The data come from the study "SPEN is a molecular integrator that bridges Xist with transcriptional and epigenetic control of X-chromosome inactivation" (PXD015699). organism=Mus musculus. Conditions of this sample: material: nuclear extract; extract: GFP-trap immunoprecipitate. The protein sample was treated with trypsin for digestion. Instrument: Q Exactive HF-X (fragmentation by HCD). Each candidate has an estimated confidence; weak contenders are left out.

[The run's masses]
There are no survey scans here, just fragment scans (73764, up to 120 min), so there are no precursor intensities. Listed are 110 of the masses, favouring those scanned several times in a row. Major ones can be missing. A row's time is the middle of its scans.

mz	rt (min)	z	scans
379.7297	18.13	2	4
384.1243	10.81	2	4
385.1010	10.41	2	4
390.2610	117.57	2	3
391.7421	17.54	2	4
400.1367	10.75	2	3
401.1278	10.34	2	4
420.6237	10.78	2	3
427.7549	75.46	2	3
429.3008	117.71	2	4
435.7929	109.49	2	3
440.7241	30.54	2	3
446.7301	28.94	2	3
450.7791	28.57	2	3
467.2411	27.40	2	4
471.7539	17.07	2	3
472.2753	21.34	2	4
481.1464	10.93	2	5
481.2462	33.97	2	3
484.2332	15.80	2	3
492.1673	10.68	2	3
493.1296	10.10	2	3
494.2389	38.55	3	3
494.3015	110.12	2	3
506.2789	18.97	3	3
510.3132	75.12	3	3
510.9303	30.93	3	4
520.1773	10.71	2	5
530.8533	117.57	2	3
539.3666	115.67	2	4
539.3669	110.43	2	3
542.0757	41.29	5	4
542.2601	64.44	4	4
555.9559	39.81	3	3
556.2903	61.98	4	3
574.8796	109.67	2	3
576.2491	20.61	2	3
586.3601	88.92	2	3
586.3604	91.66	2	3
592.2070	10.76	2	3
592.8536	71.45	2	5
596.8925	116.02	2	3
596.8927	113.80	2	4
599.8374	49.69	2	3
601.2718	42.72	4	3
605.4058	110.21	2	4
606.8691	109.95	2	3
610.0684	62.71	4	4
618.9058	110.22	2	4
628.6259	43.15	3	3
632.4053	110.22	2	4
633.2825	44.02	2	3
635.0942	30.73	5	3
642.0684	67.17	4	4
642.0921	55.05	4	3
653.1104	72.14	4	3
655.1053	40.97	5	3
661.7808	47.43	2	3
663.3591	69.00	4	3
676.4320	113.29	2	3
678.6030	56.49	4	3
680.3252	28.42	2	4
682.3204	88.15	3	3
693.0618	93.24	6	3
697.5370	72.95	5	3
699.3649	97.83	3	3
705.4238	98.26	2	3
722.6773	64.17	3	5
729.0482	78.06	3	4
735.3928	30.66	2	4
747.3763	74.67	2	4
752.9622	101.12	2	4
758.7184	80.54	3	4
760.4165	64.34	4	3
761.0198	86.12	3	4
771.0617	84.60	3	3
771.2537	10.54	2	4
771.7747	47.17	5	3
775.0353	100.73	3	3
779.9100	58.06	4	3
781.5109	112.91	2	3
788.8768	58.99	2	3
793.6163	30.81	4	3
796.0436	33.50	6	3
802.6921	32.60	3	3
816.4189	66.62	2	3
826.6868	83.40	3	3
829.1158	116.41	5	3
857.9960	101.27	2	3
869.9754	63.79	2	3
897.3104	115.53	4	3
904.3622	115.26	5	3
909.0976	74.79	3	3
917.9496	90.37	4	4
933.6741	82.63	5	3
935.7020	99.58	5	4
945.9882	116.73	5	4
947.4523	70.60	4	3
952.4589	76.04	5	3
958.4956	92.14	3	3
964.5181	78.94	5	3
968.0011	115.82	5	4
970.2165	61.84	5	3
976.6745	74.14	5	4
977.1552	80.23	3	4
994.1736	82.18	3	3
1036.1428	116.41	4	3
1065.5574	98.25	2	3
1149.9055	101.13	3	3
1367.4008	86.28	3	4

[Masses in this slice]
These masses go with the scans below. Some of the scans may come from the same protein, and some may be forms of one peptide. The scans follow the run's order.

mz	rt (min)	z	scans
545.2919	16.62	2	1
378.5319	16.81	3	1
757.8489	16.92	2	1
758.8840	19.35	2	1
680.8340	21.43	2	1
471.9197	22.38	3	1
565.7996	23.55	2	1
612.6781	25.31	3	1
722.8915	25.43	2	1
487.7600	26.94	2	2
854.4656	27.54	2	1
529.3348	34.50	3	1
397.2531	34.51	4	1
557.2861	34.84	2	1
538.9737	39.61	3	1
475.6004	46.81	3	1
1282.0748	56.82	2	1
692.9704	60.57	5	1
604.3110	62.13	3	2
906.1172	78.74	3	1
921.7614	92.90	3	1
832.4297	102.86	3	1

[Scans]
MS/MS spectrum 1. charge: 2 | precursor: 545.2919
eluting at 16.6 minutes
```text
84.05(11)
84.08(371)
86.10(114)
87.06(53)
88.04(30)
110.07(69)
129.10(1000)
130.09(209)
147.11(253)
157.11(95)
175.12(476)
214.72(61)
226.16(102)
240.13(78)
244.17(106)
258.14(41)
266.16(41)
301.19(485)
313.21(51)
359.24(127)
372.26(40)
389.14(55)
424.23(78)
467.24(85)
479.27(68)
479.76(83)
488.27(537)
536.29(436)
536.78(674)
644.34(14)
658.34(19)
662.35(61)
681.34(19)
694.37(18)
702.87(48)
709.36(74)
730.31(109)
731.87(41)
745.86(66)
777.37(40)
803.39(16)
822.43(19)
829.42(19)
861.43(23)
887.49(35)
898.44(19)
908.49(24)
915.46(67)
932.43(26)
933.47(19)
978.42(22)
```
Leading candidate: RRDTSGLER
Certainty: probable
Source protein: Pinin (Pnn, O35691)
Matched peaks: 175.12 y1 | 662.35 y6 | 777.37 y7 | 933.47 y8 | 467.24 y8(2+) | 313.21 b2 | 915.46 b8 | 157.11 y1-H2O | 644.34 y6-H2O | 898.44 b8-NH3 | 536.29 parent-H2O(2+) | 536.78 parent-NH3(2+) | 240.13 internal SGL-H2O | 258.14 internal SGL | 84.05 imm E-H2O | 86.10 imm L/I | 88.04 imm D

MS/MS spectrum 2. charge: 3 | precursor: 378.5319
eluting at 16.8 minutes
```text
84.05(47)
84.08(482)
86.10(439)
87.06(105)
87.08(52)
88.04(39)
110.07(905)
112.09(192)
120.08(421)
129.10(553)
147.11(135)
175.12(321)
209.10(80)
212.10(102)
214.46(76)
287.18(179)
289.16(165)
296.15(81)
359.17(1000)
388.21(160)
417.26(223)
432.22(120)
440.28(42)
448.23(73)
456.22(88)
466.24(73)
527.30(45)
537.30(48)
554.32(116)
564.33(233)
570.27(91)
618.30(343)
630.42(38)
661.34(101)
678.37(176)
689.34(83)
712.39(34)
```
Leading candidate: RSDPNFKNR
Certainty: confident
Source protein: Mitochondrial import receptor subunit TOM20 homolog (Tomm20, Q9DCC8)
Matched peaks: 175.12 y1 | 289.16 y2 | 417.26 y3 | 564.33 y4 | 678.37 y5 | 388.21 y6(2+) | 359.17 b3 | 456.22 b4 | 570.27 b5 | 661.34 y5-NH3 | 84.08 imm K-NH3 | 87.06 imm N | 88.04 imm D | 112.09 imm R-NH3 | 120.08 imm F

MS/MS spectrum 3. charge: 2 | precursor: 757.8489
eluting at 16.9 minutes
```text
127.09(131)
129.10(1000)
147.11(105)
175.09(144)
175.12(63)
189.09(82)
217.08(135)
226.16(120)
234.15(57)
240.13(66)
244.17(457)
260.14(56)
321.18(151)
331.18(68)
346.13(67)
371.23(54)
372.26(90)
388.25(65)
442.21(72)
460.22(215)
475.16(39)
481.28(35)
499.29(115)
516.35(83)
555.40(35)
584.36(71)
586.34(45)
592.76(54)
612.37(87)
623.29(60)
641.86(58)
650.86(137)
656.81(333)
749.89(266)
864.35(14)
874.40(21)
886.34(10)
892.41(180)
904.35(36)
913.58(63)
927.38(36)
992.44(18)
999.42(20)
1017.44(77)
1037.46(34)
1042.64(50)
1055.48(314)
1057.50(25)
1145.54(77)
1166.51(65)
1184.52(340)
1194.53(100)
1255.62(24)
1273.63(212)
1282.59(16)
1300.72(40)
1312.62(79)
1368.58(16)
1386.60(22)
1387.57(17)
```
Leading candidate: AMKEYEGGRGDSSK
Certainty: confident
Source protein: FACT complex subunit SSRP1 (Ssrp1, Q08943)
Matched peaks: 147.11 y1 | 234.15 y2 | 321.18 y3 | 892.41 y9 | 1055.48 y10 | 1184.52 y11 | 592.76 y11(2+) | 1312.62 y12 | 656.81 y12(2+) | 331.18 b3 | 460.22 b4 | 623.29 b5 | 1194.53 b11 | 1368.58 b13 | 129.10 y1-H2O | 874.40 y9-H2O | 1037.46 y10-H2O | 1166.51 y11-H2O | 442.21 b4-H2O | 175.09 a2

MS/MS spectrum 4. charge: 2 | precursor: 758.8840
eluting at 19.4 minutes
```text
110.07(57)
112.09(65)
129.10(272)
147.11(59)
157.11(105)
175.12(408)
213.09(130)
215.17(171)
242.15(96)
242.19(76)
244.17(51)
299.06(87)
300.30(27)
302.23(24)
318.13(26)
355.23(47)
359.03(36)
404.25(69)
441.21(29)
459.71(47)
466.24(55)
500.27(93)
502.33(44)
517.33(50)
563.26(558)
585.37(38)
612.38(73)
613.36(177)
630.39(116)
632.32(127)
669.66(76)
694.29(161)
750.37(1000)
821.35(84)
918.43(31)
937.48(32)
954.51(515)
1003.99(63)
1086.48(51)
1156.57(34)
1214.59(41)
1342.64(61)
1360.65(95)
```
Leading candidate: RGFSDSGGGPPAKQR
Certainty: confident
Source protein: Pinin (Pnn, O35691)
Matched peaks: 175.12 y1 | 954.51 y10 | 1156.57 y12 | 1360.65 y14 | 563.26 b5 | 821.35 b9 | 459.71 b10(2+) | 1086.48 b12 | 1214.59 b13 | 1342.64 b14 | 157.11 y1-H2O | 937.48 y10-NH3 | 750.37 parent-NH3(2+) | 112.09 imm R-NH3

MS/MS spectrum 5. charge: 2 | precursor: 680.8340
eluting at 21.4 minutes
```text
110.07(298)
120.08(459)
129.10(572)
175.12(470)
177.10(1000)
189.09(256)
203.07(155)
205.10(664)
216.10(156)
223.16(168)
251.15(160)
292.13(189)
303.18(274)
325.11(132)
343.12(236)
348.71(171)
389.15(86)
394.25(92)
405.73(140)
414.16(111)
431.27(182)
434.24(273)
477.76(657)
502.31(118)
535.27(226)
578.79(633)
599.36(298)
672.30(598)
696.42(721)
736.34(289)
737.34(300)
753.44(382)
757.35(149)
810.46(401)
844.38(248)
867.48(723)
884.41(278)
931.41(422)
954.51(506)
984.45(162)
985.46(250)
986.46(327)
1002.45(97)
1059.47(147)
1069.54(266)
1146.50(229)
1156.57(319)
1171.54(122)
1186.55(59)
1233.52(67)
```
Against scan 4, the neutral mass is about 156.10 Da lighter. Shared peaks include that scan's y1, y10 and y12. Moved by the same mass: scan 4's b14 to 1186.55 (b13 here).
Leading candidate: GFSDSGGGPPAKQR
Certainty: confident
Source protein: Pinin (Pnn, O35691)
Matched peaks: 175.12 y1 | 303.18 y2 | 431.27 y3 | 502.31 y4 | 599.36 y5 | 696.42 y6 | 753.44 y7 | 810.46 y8 | 405.73 y8(2+) | 867.48 y9 | 434.24 y9(2+) | 954.51 y10 | 477.76 y10(2+) | 1069.54 y11 | 535.27 y11(2+) | 1156.57 y12 | 578.79 y12(2+) | 205.10 b2 | 292.13 b3 | 1186.55 b13 | 389.15 b4-H2O | 177.10 a2 | 203.07 internal SD | 394.25 internal PPAK | 120.08 imm F
Probable co-eluting peptide: QSSGASSSSFSSSR, charge 2, m/z 681.30; its peaks: 216.10 b2 | 757.35 y7 | 844.38 y8 | 931.41 y9 | 1002.45 y10 | 1059.47 y11 | 1146.50 y12

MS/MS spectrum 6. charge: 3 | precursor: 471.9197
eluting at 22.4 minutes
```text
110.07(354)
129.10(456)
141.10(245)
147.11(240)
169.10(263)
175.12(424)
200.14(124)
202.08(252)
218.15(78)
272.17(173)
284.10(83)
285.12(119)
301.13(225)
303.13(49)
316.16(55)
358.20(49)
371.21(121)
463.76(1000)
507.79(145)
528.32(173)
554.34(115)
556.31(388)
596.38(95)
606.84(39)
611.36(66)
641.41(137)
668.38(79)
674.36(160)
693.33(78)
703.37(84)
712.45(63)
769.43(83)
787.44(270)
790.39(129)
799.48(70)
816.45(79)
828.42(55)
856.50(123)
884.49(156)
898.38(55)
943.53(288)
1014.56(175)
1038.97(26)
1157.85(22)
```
Leading candidate: NSTPASGSALQKPR
Certainty: likely
Matched peaks: 175.12 y1 | 272.17 y2 | 528.32 y4 | 641.41 y5 | 712.45 y6 | 799.48 y7 | 856.50 y8 | 943.53 y9 | 1014.56 y10 | 507.79 y10(2+) | 556.31 y11(2+) | 606.84 y12(2+) | 202.08 b2 | 303.13 b3 | 463.76 y9-NH3(2+) | 285.12 b3-H2O | 141.10 internal PA-CO | 169.10 internal PA

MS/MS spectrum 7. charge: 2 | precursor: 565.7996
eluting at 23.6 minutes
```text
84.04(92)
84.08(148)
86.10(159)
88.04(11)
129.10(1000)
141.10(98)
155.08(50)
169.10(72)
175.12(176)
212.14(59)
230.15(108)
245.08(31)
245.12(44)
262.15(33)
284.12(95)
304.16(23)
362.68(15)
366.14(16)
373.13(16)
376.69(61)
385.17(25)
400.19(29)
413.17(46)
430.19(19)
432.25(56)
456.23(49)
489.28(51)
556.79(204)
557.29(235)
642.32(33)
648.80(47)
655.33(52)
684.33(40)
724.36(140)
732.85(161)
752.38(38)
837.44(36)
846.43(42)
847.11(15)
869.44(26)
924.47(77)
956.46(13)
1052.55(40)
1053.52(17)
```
Leading candidate: QRDLEGAVSR
Certainty: confident
Source protein: Pinin (Pnn, O35691)
Matched peaks: 175.12 y1 | 262.15 y2 | 432.25 y4 | 489.28 y5 | 846.43 y8 | 400.19 b3 | 642.32 b5 | 869.44 b8 | 956.46 b9 | 245.12 y2-NH3 | 752.38 b7-H2O | 376.69 b7-H2O(2+) | 556.79 parent-H2O(2+) | 557.29 parent-NH3(2+) | 84.04 imm E-H2O | 86.10 imm L/I | 88.04 imm D

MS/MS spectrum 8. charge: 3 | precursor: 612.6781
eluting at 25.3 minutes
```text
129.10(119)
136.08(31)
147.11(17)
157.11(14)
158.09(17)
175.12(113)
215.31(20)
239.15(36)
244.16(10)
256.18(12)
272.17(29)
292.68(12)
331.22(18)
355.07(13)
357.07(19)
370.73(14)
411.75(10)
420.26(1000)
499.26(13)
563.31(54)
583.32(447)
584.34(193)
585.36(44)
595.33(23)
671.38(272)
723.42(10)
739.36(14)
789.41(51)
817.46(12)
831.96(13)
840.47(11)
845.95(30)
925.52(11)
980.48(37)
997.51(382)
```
Leading candidate: KLTGRDPNDVRPIQAR
Certainty: probable
Source protein: Pinin (Pnn, O35691)
Matched peaks: 175.12 y1 | 292.68 y5(2+) | 370.73 y6(2+) | 420.26 y7(2+) | 583.32 y10(2+) | 671.38 b6 | 997.51 b9 | 499.26 b9(2+) | 157.11 y1-H2O | 158.09 y1-NH3 | 723.42 y6-NH3 | 411.75 y7-NH3(2+) | 789.41 y14-NH3(2+) | 845.95 y15-NH3(2+) | 980.48 b9-NH3 | 256.18 internal VR

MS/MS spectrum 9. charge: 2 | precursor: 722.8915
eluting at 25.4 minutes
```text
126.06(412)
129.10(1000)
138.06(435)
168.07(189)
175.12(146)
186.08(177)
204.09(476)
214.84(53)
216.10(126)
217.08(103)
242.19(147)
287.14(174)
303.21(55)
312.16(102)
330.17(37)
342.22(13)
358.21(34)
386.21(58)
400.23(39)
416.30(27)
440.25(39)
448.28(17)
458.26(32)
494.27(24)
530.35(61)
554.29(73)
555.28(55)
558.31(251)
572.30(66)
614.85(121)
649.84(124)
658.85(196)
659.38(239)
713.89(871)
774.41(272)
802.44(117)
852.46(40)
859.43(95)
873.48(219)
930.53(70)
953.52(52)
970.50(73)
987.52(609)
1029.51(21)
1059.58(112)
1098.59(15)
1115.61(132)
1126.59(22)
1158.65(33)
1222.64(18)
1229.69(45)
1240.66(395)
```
Leading candidate: ESLKNVDENIRK
Certainty: confident
Source protein: Pinin (Pnn, O35691)
Matched peaks: 303.21 y2 | 416.30 y3 | 530.35 y4 | 659.38 y5 | 774.41 y6 | 873.48 y7 | 987.52 y8 | 494.27 y8(2+) | 1115.61 y9 | 558.31 y9(2+) | 614.85 y10(2+) | 217.08 b2 | 330.17 b3 | 458.26 b4 | 572.30 b5 | 649.84 b11(2+) | 129.10 y1-H2O | 970.50 y8-NH3 | 1098.59 y9-NH3 | 312.16 b3-H2O | 440.25 b4-H2O | 554.29 b5-H2O | 555.28 b5-NH3 | 713.89 parent-H2O(2+) | 242.19 internal LK

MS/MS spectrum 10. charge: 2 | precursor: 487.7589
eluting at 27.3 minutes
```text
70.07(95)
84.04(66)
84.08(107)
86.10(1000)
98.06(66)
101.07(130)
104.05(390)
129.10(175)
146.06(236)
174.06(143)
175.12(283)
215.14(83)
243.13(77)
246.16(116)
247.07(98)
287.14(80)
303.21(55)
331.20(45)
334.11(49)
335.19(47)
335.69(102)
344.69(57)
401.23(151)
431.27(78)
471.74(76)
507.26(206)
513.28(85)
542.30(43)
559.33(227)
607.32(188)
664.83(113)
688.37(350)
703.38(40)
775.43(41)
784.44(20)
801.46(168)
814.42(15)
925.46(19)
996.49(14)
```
Leading candidate: [Acetyl]-MIEQQKR
Certainty: confident
Source protein: U5 small nuclear ribonucleoprotein 40 kDa protein (Snrnp40, Q6PE01)
Matched peaks: 175.12 y1 | 303.21 y2 | 431.27 y3 | 559.33 y4 | 688.37 y5 | 344.69 y5(2+) | 801.46 y6 | 401.23 y6(2+) | 174.06 b1 | 287.14 b2 | 542.30 y4-NH3 | 335.69 y5-H2O(2+) | 784.44 y6-NH3 | 146.06 a1 | 215.14 internal IE-CO | 243.13 internal IE | 84.04 imm E-H2O | 84.08 imm K-NH3 | 86.10 imm L/I | 101.07 imm Q | 104.05 imm M

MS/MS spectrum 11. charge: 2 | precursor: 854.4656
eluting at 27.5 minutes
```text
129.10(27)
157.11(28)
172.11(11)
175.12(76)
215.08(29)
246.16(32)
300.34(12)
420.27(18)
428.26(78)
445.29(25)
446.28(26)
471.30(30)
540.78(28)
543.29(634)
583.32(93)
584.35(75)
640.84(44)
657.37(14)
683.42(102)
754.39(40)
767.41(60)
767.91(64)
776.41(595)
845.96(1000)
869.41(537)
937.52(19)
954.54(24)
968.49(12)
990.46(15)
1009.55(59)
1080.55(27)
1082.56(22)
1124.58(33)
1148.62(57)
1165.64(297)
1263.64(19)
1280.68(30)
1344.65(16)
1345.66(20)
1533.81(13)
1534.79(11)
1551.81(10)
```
Relative to scan 8, this peptide measures about 128.10 Da lighter. Recurring here: that scan's y1, y7(2+) and y10(2+). Moved by the same mass: scan 8's b6 to 543.29 (b5 here), b9 to 869.41 (b8 here).
Leading candidate: LTGRDPNDVRPIQAR
Certainty: confident
Source protein: Pinin (Pnn, O35691)
Matched peaks: 175.12 y1 | 246.16 y2 | 584.35 y5 | 420.27 y7(2+) | 954.54 y8 | 1165.64 y10 | 583.32 y10(2+) | 1280.68 y11 | 640.84 y11(2+) | 428.26 b4 | 543.29 b5 | 754.39 b7 | 869.41 b8 | 968.49 b9 | 1124.58 b10 | 1533.81 b14 | 767.41 b14(2+) | 157.11 y1-H2O | 937.52 y8-NH3 | 1148.62 y10-NH3 | 1263.64 y11-NH3 | 845.96 parent-NH3(2+) | 767.91 b14(2+) 13C

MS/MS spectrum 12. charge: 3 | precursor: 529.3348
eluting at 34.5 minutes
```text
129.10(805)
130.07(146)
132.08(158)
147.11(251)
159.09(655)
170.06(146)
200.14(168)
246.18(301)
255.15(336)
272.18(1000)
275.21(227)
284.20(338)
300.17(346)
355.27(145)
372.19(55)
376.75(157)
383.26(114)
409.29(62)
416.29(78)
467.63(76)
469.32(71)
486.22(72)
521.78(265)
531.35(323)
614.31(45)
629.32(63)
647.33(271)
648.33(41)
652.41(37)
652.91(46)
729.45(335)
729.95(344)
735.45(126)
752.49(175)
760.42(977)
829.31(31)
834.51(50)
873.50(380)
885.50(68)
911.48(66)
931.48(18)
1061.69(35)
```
Leading candidate: KGPELPLVPVKRPR
Certainty: probable
Source protein: U5 small nuclear ribonucleoprotein 40 kDa protein (Snrnp40, Q6PE01)
Matched peaks: 272.18 y2 | 752.49 y6 | 376.75 y6(2+) | 1061.69 y9 | 531.35 y9(2+) | 652.41 y11(2+) | 467.63 y12(3+) | 729.45 y13(2+) | 834.51 b8 | 255.15 y2-NH3 | 652.91 y11(2+) 13C | 729.95 y13(2+) 13C

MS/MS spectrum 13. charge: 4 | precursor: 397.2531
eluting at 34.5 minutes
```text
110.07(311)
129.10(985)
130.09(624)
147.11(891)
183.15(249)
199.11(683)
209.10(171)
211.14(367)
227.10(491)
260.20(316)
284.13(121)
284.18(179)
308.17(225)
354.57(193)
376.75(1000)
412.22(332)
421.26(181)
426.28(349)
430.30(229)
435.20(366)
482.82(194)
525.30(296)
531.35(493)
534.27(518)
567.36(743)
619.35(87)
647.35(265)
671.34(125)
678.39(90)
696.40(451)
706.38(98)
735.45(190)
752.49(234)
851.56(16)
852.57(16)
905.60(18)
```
The same neutral mass as scan 12, in a different charge state and at about the same time. Shared peaks include scan 12's y6, y6(2+) and y9(2+).
Leading candidate: KGPELPLVPVKRPR
Certainty: probable
Source protein: U5 small nuclear ribonucleoprotein 40 kDa protein (Snrnp40, Q6PE01)
Matched peaks: 752.49 y6 | 376.75 y6(2+) | 851.56 y7 | 426.28 y7(2+) | 482.82 y8(2+) | 531.35 y9(2+) | 354.57 y9(3+) | 412.22 b4 | 525.30 b5 | 735.45 b7 | 284.13 internal GPE

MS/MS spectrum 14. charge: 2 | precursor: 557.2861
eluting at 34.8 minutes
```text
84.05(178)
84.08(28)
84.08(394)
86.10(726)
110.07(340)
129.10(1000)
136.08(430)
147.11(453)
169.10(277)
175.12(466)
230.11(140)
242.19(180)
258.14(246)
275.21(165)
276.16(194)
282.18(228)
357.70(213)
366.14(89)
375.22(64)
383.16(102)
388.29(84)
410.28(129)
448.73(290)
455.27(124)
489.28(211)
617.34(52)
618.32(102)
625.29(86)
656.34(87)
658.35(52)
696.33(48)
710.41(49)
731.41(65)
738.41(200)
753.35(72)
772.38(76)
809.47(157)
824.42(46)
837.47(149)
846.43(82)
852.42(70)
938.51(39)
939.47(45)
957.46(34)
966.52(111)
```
Against scan 7, the neutral mass is about 17.03 Da lighter. Recurring here: scan 7's y1, y5 and y8. Moved by the same mass: that scan's b3 to 383.16, b5 to 625.29, b8 to 852.42.
Leading candidate: [Gln->pyro-Glu]-QRDLEGAVSR
Certainty: confident
Source protein: Pinin (Pnn, O35691)
Matched peaks: 175.12 y1 | 489.28 y5 | 618.32 y6 | 731.41 y7 | 846.43 y8 | 383.16 b3 | 625.29 b5 | 753.35 b7 | 852.42 b8 | 366.14 b3-NH3 | 84.05 a1 | 258.14 internal AVS | 86.10 imm L/I

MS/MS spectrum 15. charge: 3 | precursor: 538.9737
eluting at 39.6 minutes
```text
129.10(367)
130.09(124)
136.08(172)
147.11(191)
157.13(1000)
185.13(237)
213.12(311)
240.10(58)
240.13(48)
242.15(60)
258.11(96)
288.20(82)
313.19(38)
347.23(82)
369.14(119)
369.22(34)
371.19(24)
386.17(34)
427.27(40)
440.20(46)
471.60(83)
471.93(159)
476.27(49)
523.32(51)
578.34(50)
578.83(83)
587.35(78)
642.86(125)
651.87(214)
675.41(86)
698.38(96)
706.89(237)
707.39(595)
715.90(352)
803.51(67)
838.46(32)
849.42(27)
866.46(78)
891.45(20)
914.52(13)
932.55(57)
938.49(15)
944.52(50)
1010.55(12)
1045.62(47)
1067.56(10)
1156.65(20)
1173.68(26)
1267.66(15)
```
Leading candidate: ALQEQLEKAKESLK
Certainty: confident
Source protein: Pinin (Pnn, O35691)
Matched peaks: 147.11 y1 | 347.23 y3 | 476.27 y4 | 675.41 y6 | 803.51 y7 | 932.55 y8 | 1045.62 y9 | 523.32 y9(2+) | 1173.68 y10 | 587.35 y10(2+) | 651.87 y11(2+) | 715.90 y12(2+) | 185.13 b2 | 313.19 b3 | 129.10 y1-H2O | 130.09 y1-NH3 | 914.52 y8-H2O | 1156.65 y10-NH3 | 578.34 y10-H2O(2+) | 578.83 y10-NH3(2+) | 642.86 y11-H2O(2+) | 706.89 y12-H2O(2+) | 707.39 y12-NH3(2+) | 157.13 a2 | 240.10 internal QE-H2O | 242.15 internal LQ | 258.11 internal QE | 371.19 internal LQE | 386.17 internal QEQ

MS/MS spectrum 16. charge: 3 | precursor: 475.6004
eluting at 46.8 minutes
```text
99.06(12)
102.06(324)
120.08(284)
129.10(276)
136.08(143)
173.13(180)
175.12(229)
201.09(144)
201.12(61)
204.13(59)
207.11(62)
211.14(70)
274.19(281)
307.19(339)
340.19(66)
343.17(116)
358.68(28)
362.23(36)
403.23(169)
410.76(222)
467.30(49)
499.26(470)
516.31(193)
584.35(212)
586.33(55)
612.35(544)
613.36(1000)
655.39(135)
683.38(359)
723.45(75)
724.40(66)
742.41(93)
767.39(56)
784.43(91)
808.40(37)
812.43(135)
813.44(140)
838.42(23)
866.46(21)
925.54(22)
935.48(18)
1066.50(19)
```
Leading candidate: RADVGLAEPLEVR
Certainty: confident
Source protein: Fanconi-associated nuclease 1 (Fan1, Q69ZT1)
Matched peaks: 175.12 y1 | 274.19 y2 | 403.23 y3 | 516.31 y4 | 613.36 y5 | 307.19 y5(2+) | 742.41 y6 | 813.44 y7 | 343.17 b3 | 499.26 b5 | 612.35 b6 | 683.38 b7 | 812.43 b8 | 724.40 y6-H2O | 584.35 a6 | 655.39 a7 | 784.43 a8 | 201.09 internal AE | 211.14 internal PL | 340.19 internal EPL | 102.06 imm E

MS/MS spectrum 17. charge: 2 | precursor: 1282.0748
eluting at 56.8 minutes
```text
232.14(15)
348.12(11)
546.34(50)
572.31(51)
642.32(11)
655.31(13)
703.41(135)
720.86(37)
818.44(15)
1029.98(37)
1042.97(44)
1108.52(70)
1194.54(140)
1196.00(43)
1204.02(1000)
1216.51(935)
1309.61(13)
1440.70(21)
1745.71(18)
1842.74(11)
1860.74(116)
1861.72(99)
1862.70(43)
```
Leading candidate: M[Oxidation]AETLEFNDIFQEVKGSM[Oxidation]NDGR
Certainty: possible
Source protein: FACT complex subunit SSRP1 (Ssrp1, Q08943), if the peptide is right
Matched peaks: 232.14 y2 | 1108.52 y10 | 348.12 b3 | 1042.97 b18-H2O(2+)

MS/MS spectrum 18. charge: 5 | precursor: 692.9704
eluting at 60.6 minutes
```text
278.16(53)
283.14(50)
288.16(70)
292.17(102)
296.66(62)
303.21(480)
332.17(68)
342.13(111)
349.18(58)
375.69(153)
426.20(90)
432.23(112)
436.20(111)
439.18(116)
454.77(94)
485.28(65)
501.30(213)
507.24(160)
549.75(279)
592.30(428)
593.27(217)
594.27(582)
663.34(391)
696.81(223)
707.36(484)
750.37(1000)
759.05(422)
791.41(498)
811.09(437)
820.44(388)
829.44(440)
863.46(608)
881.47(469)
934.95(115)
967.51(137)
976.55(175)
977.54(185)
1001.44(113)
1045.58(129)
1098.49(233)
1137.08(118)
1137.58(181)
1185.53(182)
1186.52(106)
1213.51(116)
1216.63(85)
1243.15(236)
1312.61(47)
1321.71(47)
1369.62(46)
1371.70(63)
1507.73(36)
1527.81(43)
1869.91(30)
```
Leading candidate: VLYKLPGHAGSINEVAFHPDEPIILSASSDKR
Certainty: probable
Source protein: U5 small nuclear ribonucleoprotein 40 kDa protein (Snrnp40, Q6PE01)
Matched peaks: 303.21 y2 | 592.30 y5 | 296.66 y5(2+) | 663.34 y6 | 332.17 y6(2+) | 750.37 y7 | 375.69 y7(2+) | 863.46 y8 | 432.23 y8(2+) | 976.55 y9 | 1527.81 y14 | 454.77 b8(2+) | 967.51 b18(2+) | 759.05 b21(3+) | 791.41 b22(3+) | 1243.15 b23(2+) | 292.17 internal YK | 342.13 internal PDE | 439.18 internal PDEP | 977.54 y9 13C

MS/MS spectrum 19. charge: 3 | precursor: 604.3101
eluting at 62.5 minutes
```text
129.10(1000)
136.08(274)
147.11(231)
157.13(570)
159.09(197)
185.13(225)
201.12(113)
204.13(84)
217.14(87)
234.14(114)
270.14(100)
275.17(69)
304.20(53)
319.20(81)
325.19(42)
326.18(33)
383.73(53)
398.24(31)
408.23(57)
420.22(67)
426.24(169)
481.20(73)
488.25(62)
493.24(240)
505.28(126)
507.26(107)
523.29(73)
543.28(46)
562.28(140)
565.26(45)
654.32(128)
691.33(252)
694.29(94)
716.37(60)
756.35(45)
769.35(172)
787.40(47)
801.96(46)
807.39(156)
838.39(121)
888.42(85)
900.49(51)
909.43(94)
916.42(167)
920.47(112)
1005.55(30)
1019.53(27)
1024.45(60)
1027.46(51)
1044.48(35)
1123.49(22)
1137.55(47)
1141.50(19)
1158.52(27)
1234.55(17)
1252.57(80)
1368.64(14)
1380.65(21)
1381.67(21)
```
Leading candidate: QSKVPLNQFDFSWSK
Certainty: confident
Source protein: ATP-dependent RNA helicase DDX18 (Ddx18, Q8K363)
Matched peaks: 147.11 y1 | 234.14 y2 | 420.22 y3 | 507.26 y4 | 654.32 y5 | 769.35 y6 | 916.42 y7 | 1044.48 y8 | 1158.52 y9 | 1368.64 y11 | 129.10 y1-H2O | 1141.50 y9-NH3 | 326.18 b3-H2O | 426.24 b4-NH3 | 523.29 b5-NH3 | 325.19 internal PLN | 159.09 imm W

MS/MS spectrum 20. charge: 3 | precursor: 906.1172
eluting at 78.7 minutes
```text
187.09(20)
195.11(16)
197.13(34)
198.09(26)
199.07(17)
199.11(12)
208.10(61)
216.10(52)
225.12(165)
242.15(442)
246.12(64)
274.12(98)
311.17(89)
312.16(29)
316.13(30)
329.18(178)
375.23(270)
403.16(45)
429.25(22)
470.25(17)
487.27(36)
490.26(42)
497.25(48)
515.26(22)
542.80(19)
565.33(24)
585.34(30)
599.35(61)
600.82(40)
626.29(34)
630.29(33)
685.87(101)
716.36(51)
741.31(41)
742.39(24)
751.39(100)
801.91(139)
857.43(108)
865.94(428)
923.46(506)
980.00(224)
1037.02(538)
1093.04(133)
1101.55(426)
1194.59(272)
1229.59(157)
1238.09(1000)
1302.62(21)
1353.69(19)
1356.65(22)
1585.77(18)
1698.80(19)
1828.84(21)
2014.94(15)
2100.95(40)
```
Leading candidate: LQSWENLDQTMGLNLRTPEDLSR
Certainty: confident
Source protein: Mitotic spindle assembly checkpoint protein MAD1 (Mad1l1, Q9WTX8)
Matched peaks: 375.23 y3 | 490.26 y4 | 716.36 y6 | 600.82 y10(2+) | 685.87 y12(2+) | 751.39 y13(2+) | 801.91 y14(2+) | 865.94 y15(2+) | 923.46 y16(2+) | 980.00 y17(2+) | 1037.02 y18(2+) | 1101.55 y19(2+) | 1194.59 y20(2+) | 1238.09 y21(2+) | 242.15 b2 | 329.18 b3 | 515.26 b4 | 742.39 y13-H2O(2+) | 857.43 y15-NH3(2+) | 1093.04 y19-NH3(2+) | 1229.59 y21-NH3(2+) | 225.12 b2-NH3 | 311.17 b3-H2O | 312.16 b3-NH3 | 497.25 b4-H2O | 626.29 b5-H2O | 487.27 a4 | 198.09 internal QS-H2O | 199.11 internal TP | 216.10 internal QS | 246.12 internal SW-CO | 274.12 internal SW | 316.13 internal WE | 403.16 internal SWE

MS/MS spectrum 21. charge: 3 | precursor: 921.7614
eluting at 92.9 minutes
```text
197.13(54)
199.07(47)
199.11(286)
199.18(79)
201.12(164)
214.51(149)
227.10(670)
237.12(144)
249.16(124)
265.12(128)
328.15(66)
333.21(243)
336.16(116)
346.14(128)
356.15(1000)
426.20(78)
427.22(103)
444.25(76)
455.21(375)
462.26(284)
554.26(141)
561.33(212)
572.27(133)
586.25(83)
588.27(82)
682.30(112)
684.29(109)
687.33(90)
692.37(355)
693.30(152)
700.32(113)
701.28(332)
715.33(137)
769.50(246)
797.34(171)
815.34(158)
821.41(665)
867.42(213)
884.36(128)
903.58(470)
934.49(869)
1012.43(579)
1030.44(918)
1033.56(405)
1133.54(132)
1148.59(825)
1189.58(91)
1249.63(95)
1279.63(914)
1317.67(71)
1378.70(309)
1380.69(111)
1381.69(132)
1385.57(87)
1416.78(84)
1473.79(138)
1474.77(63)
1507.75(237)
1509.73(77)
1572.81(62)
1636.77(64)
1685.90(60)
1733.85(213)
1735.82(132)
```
Leading candidate: EGEKQQDSQPEEVMDVLEMVESVK
Certainty: confident
Source protein: Pinin (Pnn, O35691)
Matched peaks: 333.21 y3 | 462.26 y4 | 561.33 y5 | 692.37 y6 | 821.41 y7 | 934.49 y8 | 1033.56 y9 | 1148.59 y10 | 1279.63 y11 | 1378.70 y12 | 1507.75 y13 | 1636.77 y14 | 1733.85 y15 | 867.42 y15(2+) | 572.27 b5 | 700.32 b6 | 815.34 b7 | 1030.44 b9 | 1385.57 b12 | 693.30 b12(2+) | 444.25 y4-H2O | 426.20 b4-H2O | 554.26 b5-H2O | 682.30 b6-H2O | 797.34 b7-H2O | 884.36 b8-H2O | 1012.43 b9-H2O | 684.29 b12-H2O(2+) | 199.11 internal PE-CO | 227.10 internal PE | 346.14 internal VMD | 356.15 internal PEE | 455.21 internal PEEV | 701.28 internal PEEVMD

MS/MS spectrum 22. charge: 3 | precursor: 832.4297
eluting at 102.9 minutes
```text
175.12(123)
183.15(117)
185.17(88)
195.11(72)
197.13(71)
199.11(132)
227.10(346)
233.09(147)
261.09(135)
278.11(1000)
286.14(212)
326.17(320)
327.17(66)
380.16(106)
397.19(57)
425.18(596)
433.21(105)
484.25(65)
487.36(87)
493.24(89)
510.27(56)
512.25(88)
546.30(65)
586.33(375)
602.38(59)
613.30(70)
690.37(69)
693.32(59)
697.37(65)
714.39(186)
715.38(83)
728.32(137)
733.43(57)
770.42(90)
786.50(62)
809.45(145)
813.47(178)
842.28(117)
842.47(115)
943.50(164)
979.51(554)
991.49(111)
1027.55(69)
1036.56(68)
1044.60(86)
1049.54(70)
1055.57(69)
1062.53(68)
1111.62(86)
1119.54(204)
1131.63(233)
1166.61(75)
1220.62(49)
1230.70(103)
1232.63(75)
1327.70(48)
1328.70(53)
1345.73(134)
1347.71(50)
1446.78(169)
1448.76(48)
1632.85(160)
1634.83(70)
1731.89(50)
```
Leading candidate: YNFIPEVWTDVSEEALDLVKK
Certainty: confident
Source protein: Serine/threonine-protein kinase Chk2 (Chek2, Q9Z265)
Matched peaks: 487.36 y4 | 602.38 y5 | 786.50 y7 | 1044.60 y9 | 1131.63 y10 | 1230.70 y11 | 1345.73 y12 | 1446.78 y13 | 1632.85 y14 | 1731.89 y15 | 979.51 y17(2+) | 1166.61 y20(2+) | 278.11 b2 | 425.18 b3 | 1327.70 y12-H2O | 1328.70 y12-NH3 | 715.38 y13-NH3(2+) | 261.09 b2-NH3 | 397.19 a3 | 199.11 internal PE-CO | 227.10 internal PE | 326.17 internal PEV | 512.25 internal PEVW | 613.30 internal PEVWT | 728.32 internal PEVWTD

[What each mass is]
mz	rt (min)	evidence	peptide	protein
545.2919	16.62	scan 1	RRDTSGLER	Pnn
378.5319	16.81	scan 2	RSDPNFKNR	Tomm20
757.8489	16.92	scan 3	AMKEYEGGRGDSSK	Ssrp1
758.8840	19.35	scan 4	RGFSDSGGGPPAKQR	Pnn
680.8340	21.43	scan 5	GFSDSGGGPPAKQR	Pnn
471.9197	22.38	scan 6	NSTPASGSALQKPR (uncertain)	-
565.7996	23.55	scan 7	QRDLEGAVSR	Pnn
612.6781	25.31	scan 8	KLTGRDPNDVRPIQAR	Pnn
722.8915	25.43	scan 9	ESLKNVDENIRK	Pnn
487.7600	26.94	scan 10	[Acetyl]-MIEQQKR	Snrnp40
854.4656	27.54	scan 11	LTGRDPNDVRPIQAR	Pnn
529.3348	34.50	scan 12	KGPELPLVPVKRPR	Snrnp40
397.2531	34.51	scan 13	KGPELPLVPVKRPR	Snrnp40
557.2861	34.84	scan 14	[Gln->pyro-Glu]-QRDLEGAVSR	Pnn
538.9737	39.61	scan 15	ALQEQLEKAKESLK	Pnn
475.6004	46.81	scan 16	RADVGLAEPLEVR	Fan1
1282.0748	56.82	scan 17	M[Oxidation]AETLEFNDIFQEVKGSM[Oxidation]NDGR (uncertain)	Ssrp1, if the peptide is right
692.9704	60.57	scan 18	VLYKLPGHAGSINEVAFHPDEPIILSASSDKR	Snrnp40
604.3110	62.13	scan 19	QSKVPLNQFDFSWSK	Ddx18
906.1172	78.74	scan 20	LQSWENLDQTMGLNLRTPEDLSR	Mad1l1
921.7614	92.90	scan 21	EGEKQQDSQPEEVMDVLEMVESVK	Pnn
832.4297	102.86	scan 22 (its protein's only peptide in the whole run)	YNFIPEVWTDVSEEALDLVKK	Chek2 (rests on one peptide)

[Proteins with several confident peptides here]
- Scans 1, 4, 5, 7, 8, 9, 11, 14, 15 and 21: 9 peptides of Pinin (Pnn, O35691). These scans cover residues 7-43, 63-85, 373-396 and 662-670 of its 725 residues.
- Scans 10, 12, 13 and 18: 3 peptides of U5 small nuclear ribonucleoprotein 40 kDa protein (Snrnp40, Q6PE01). These scans cover residues 1-21 and 320-351 of its 358 residues.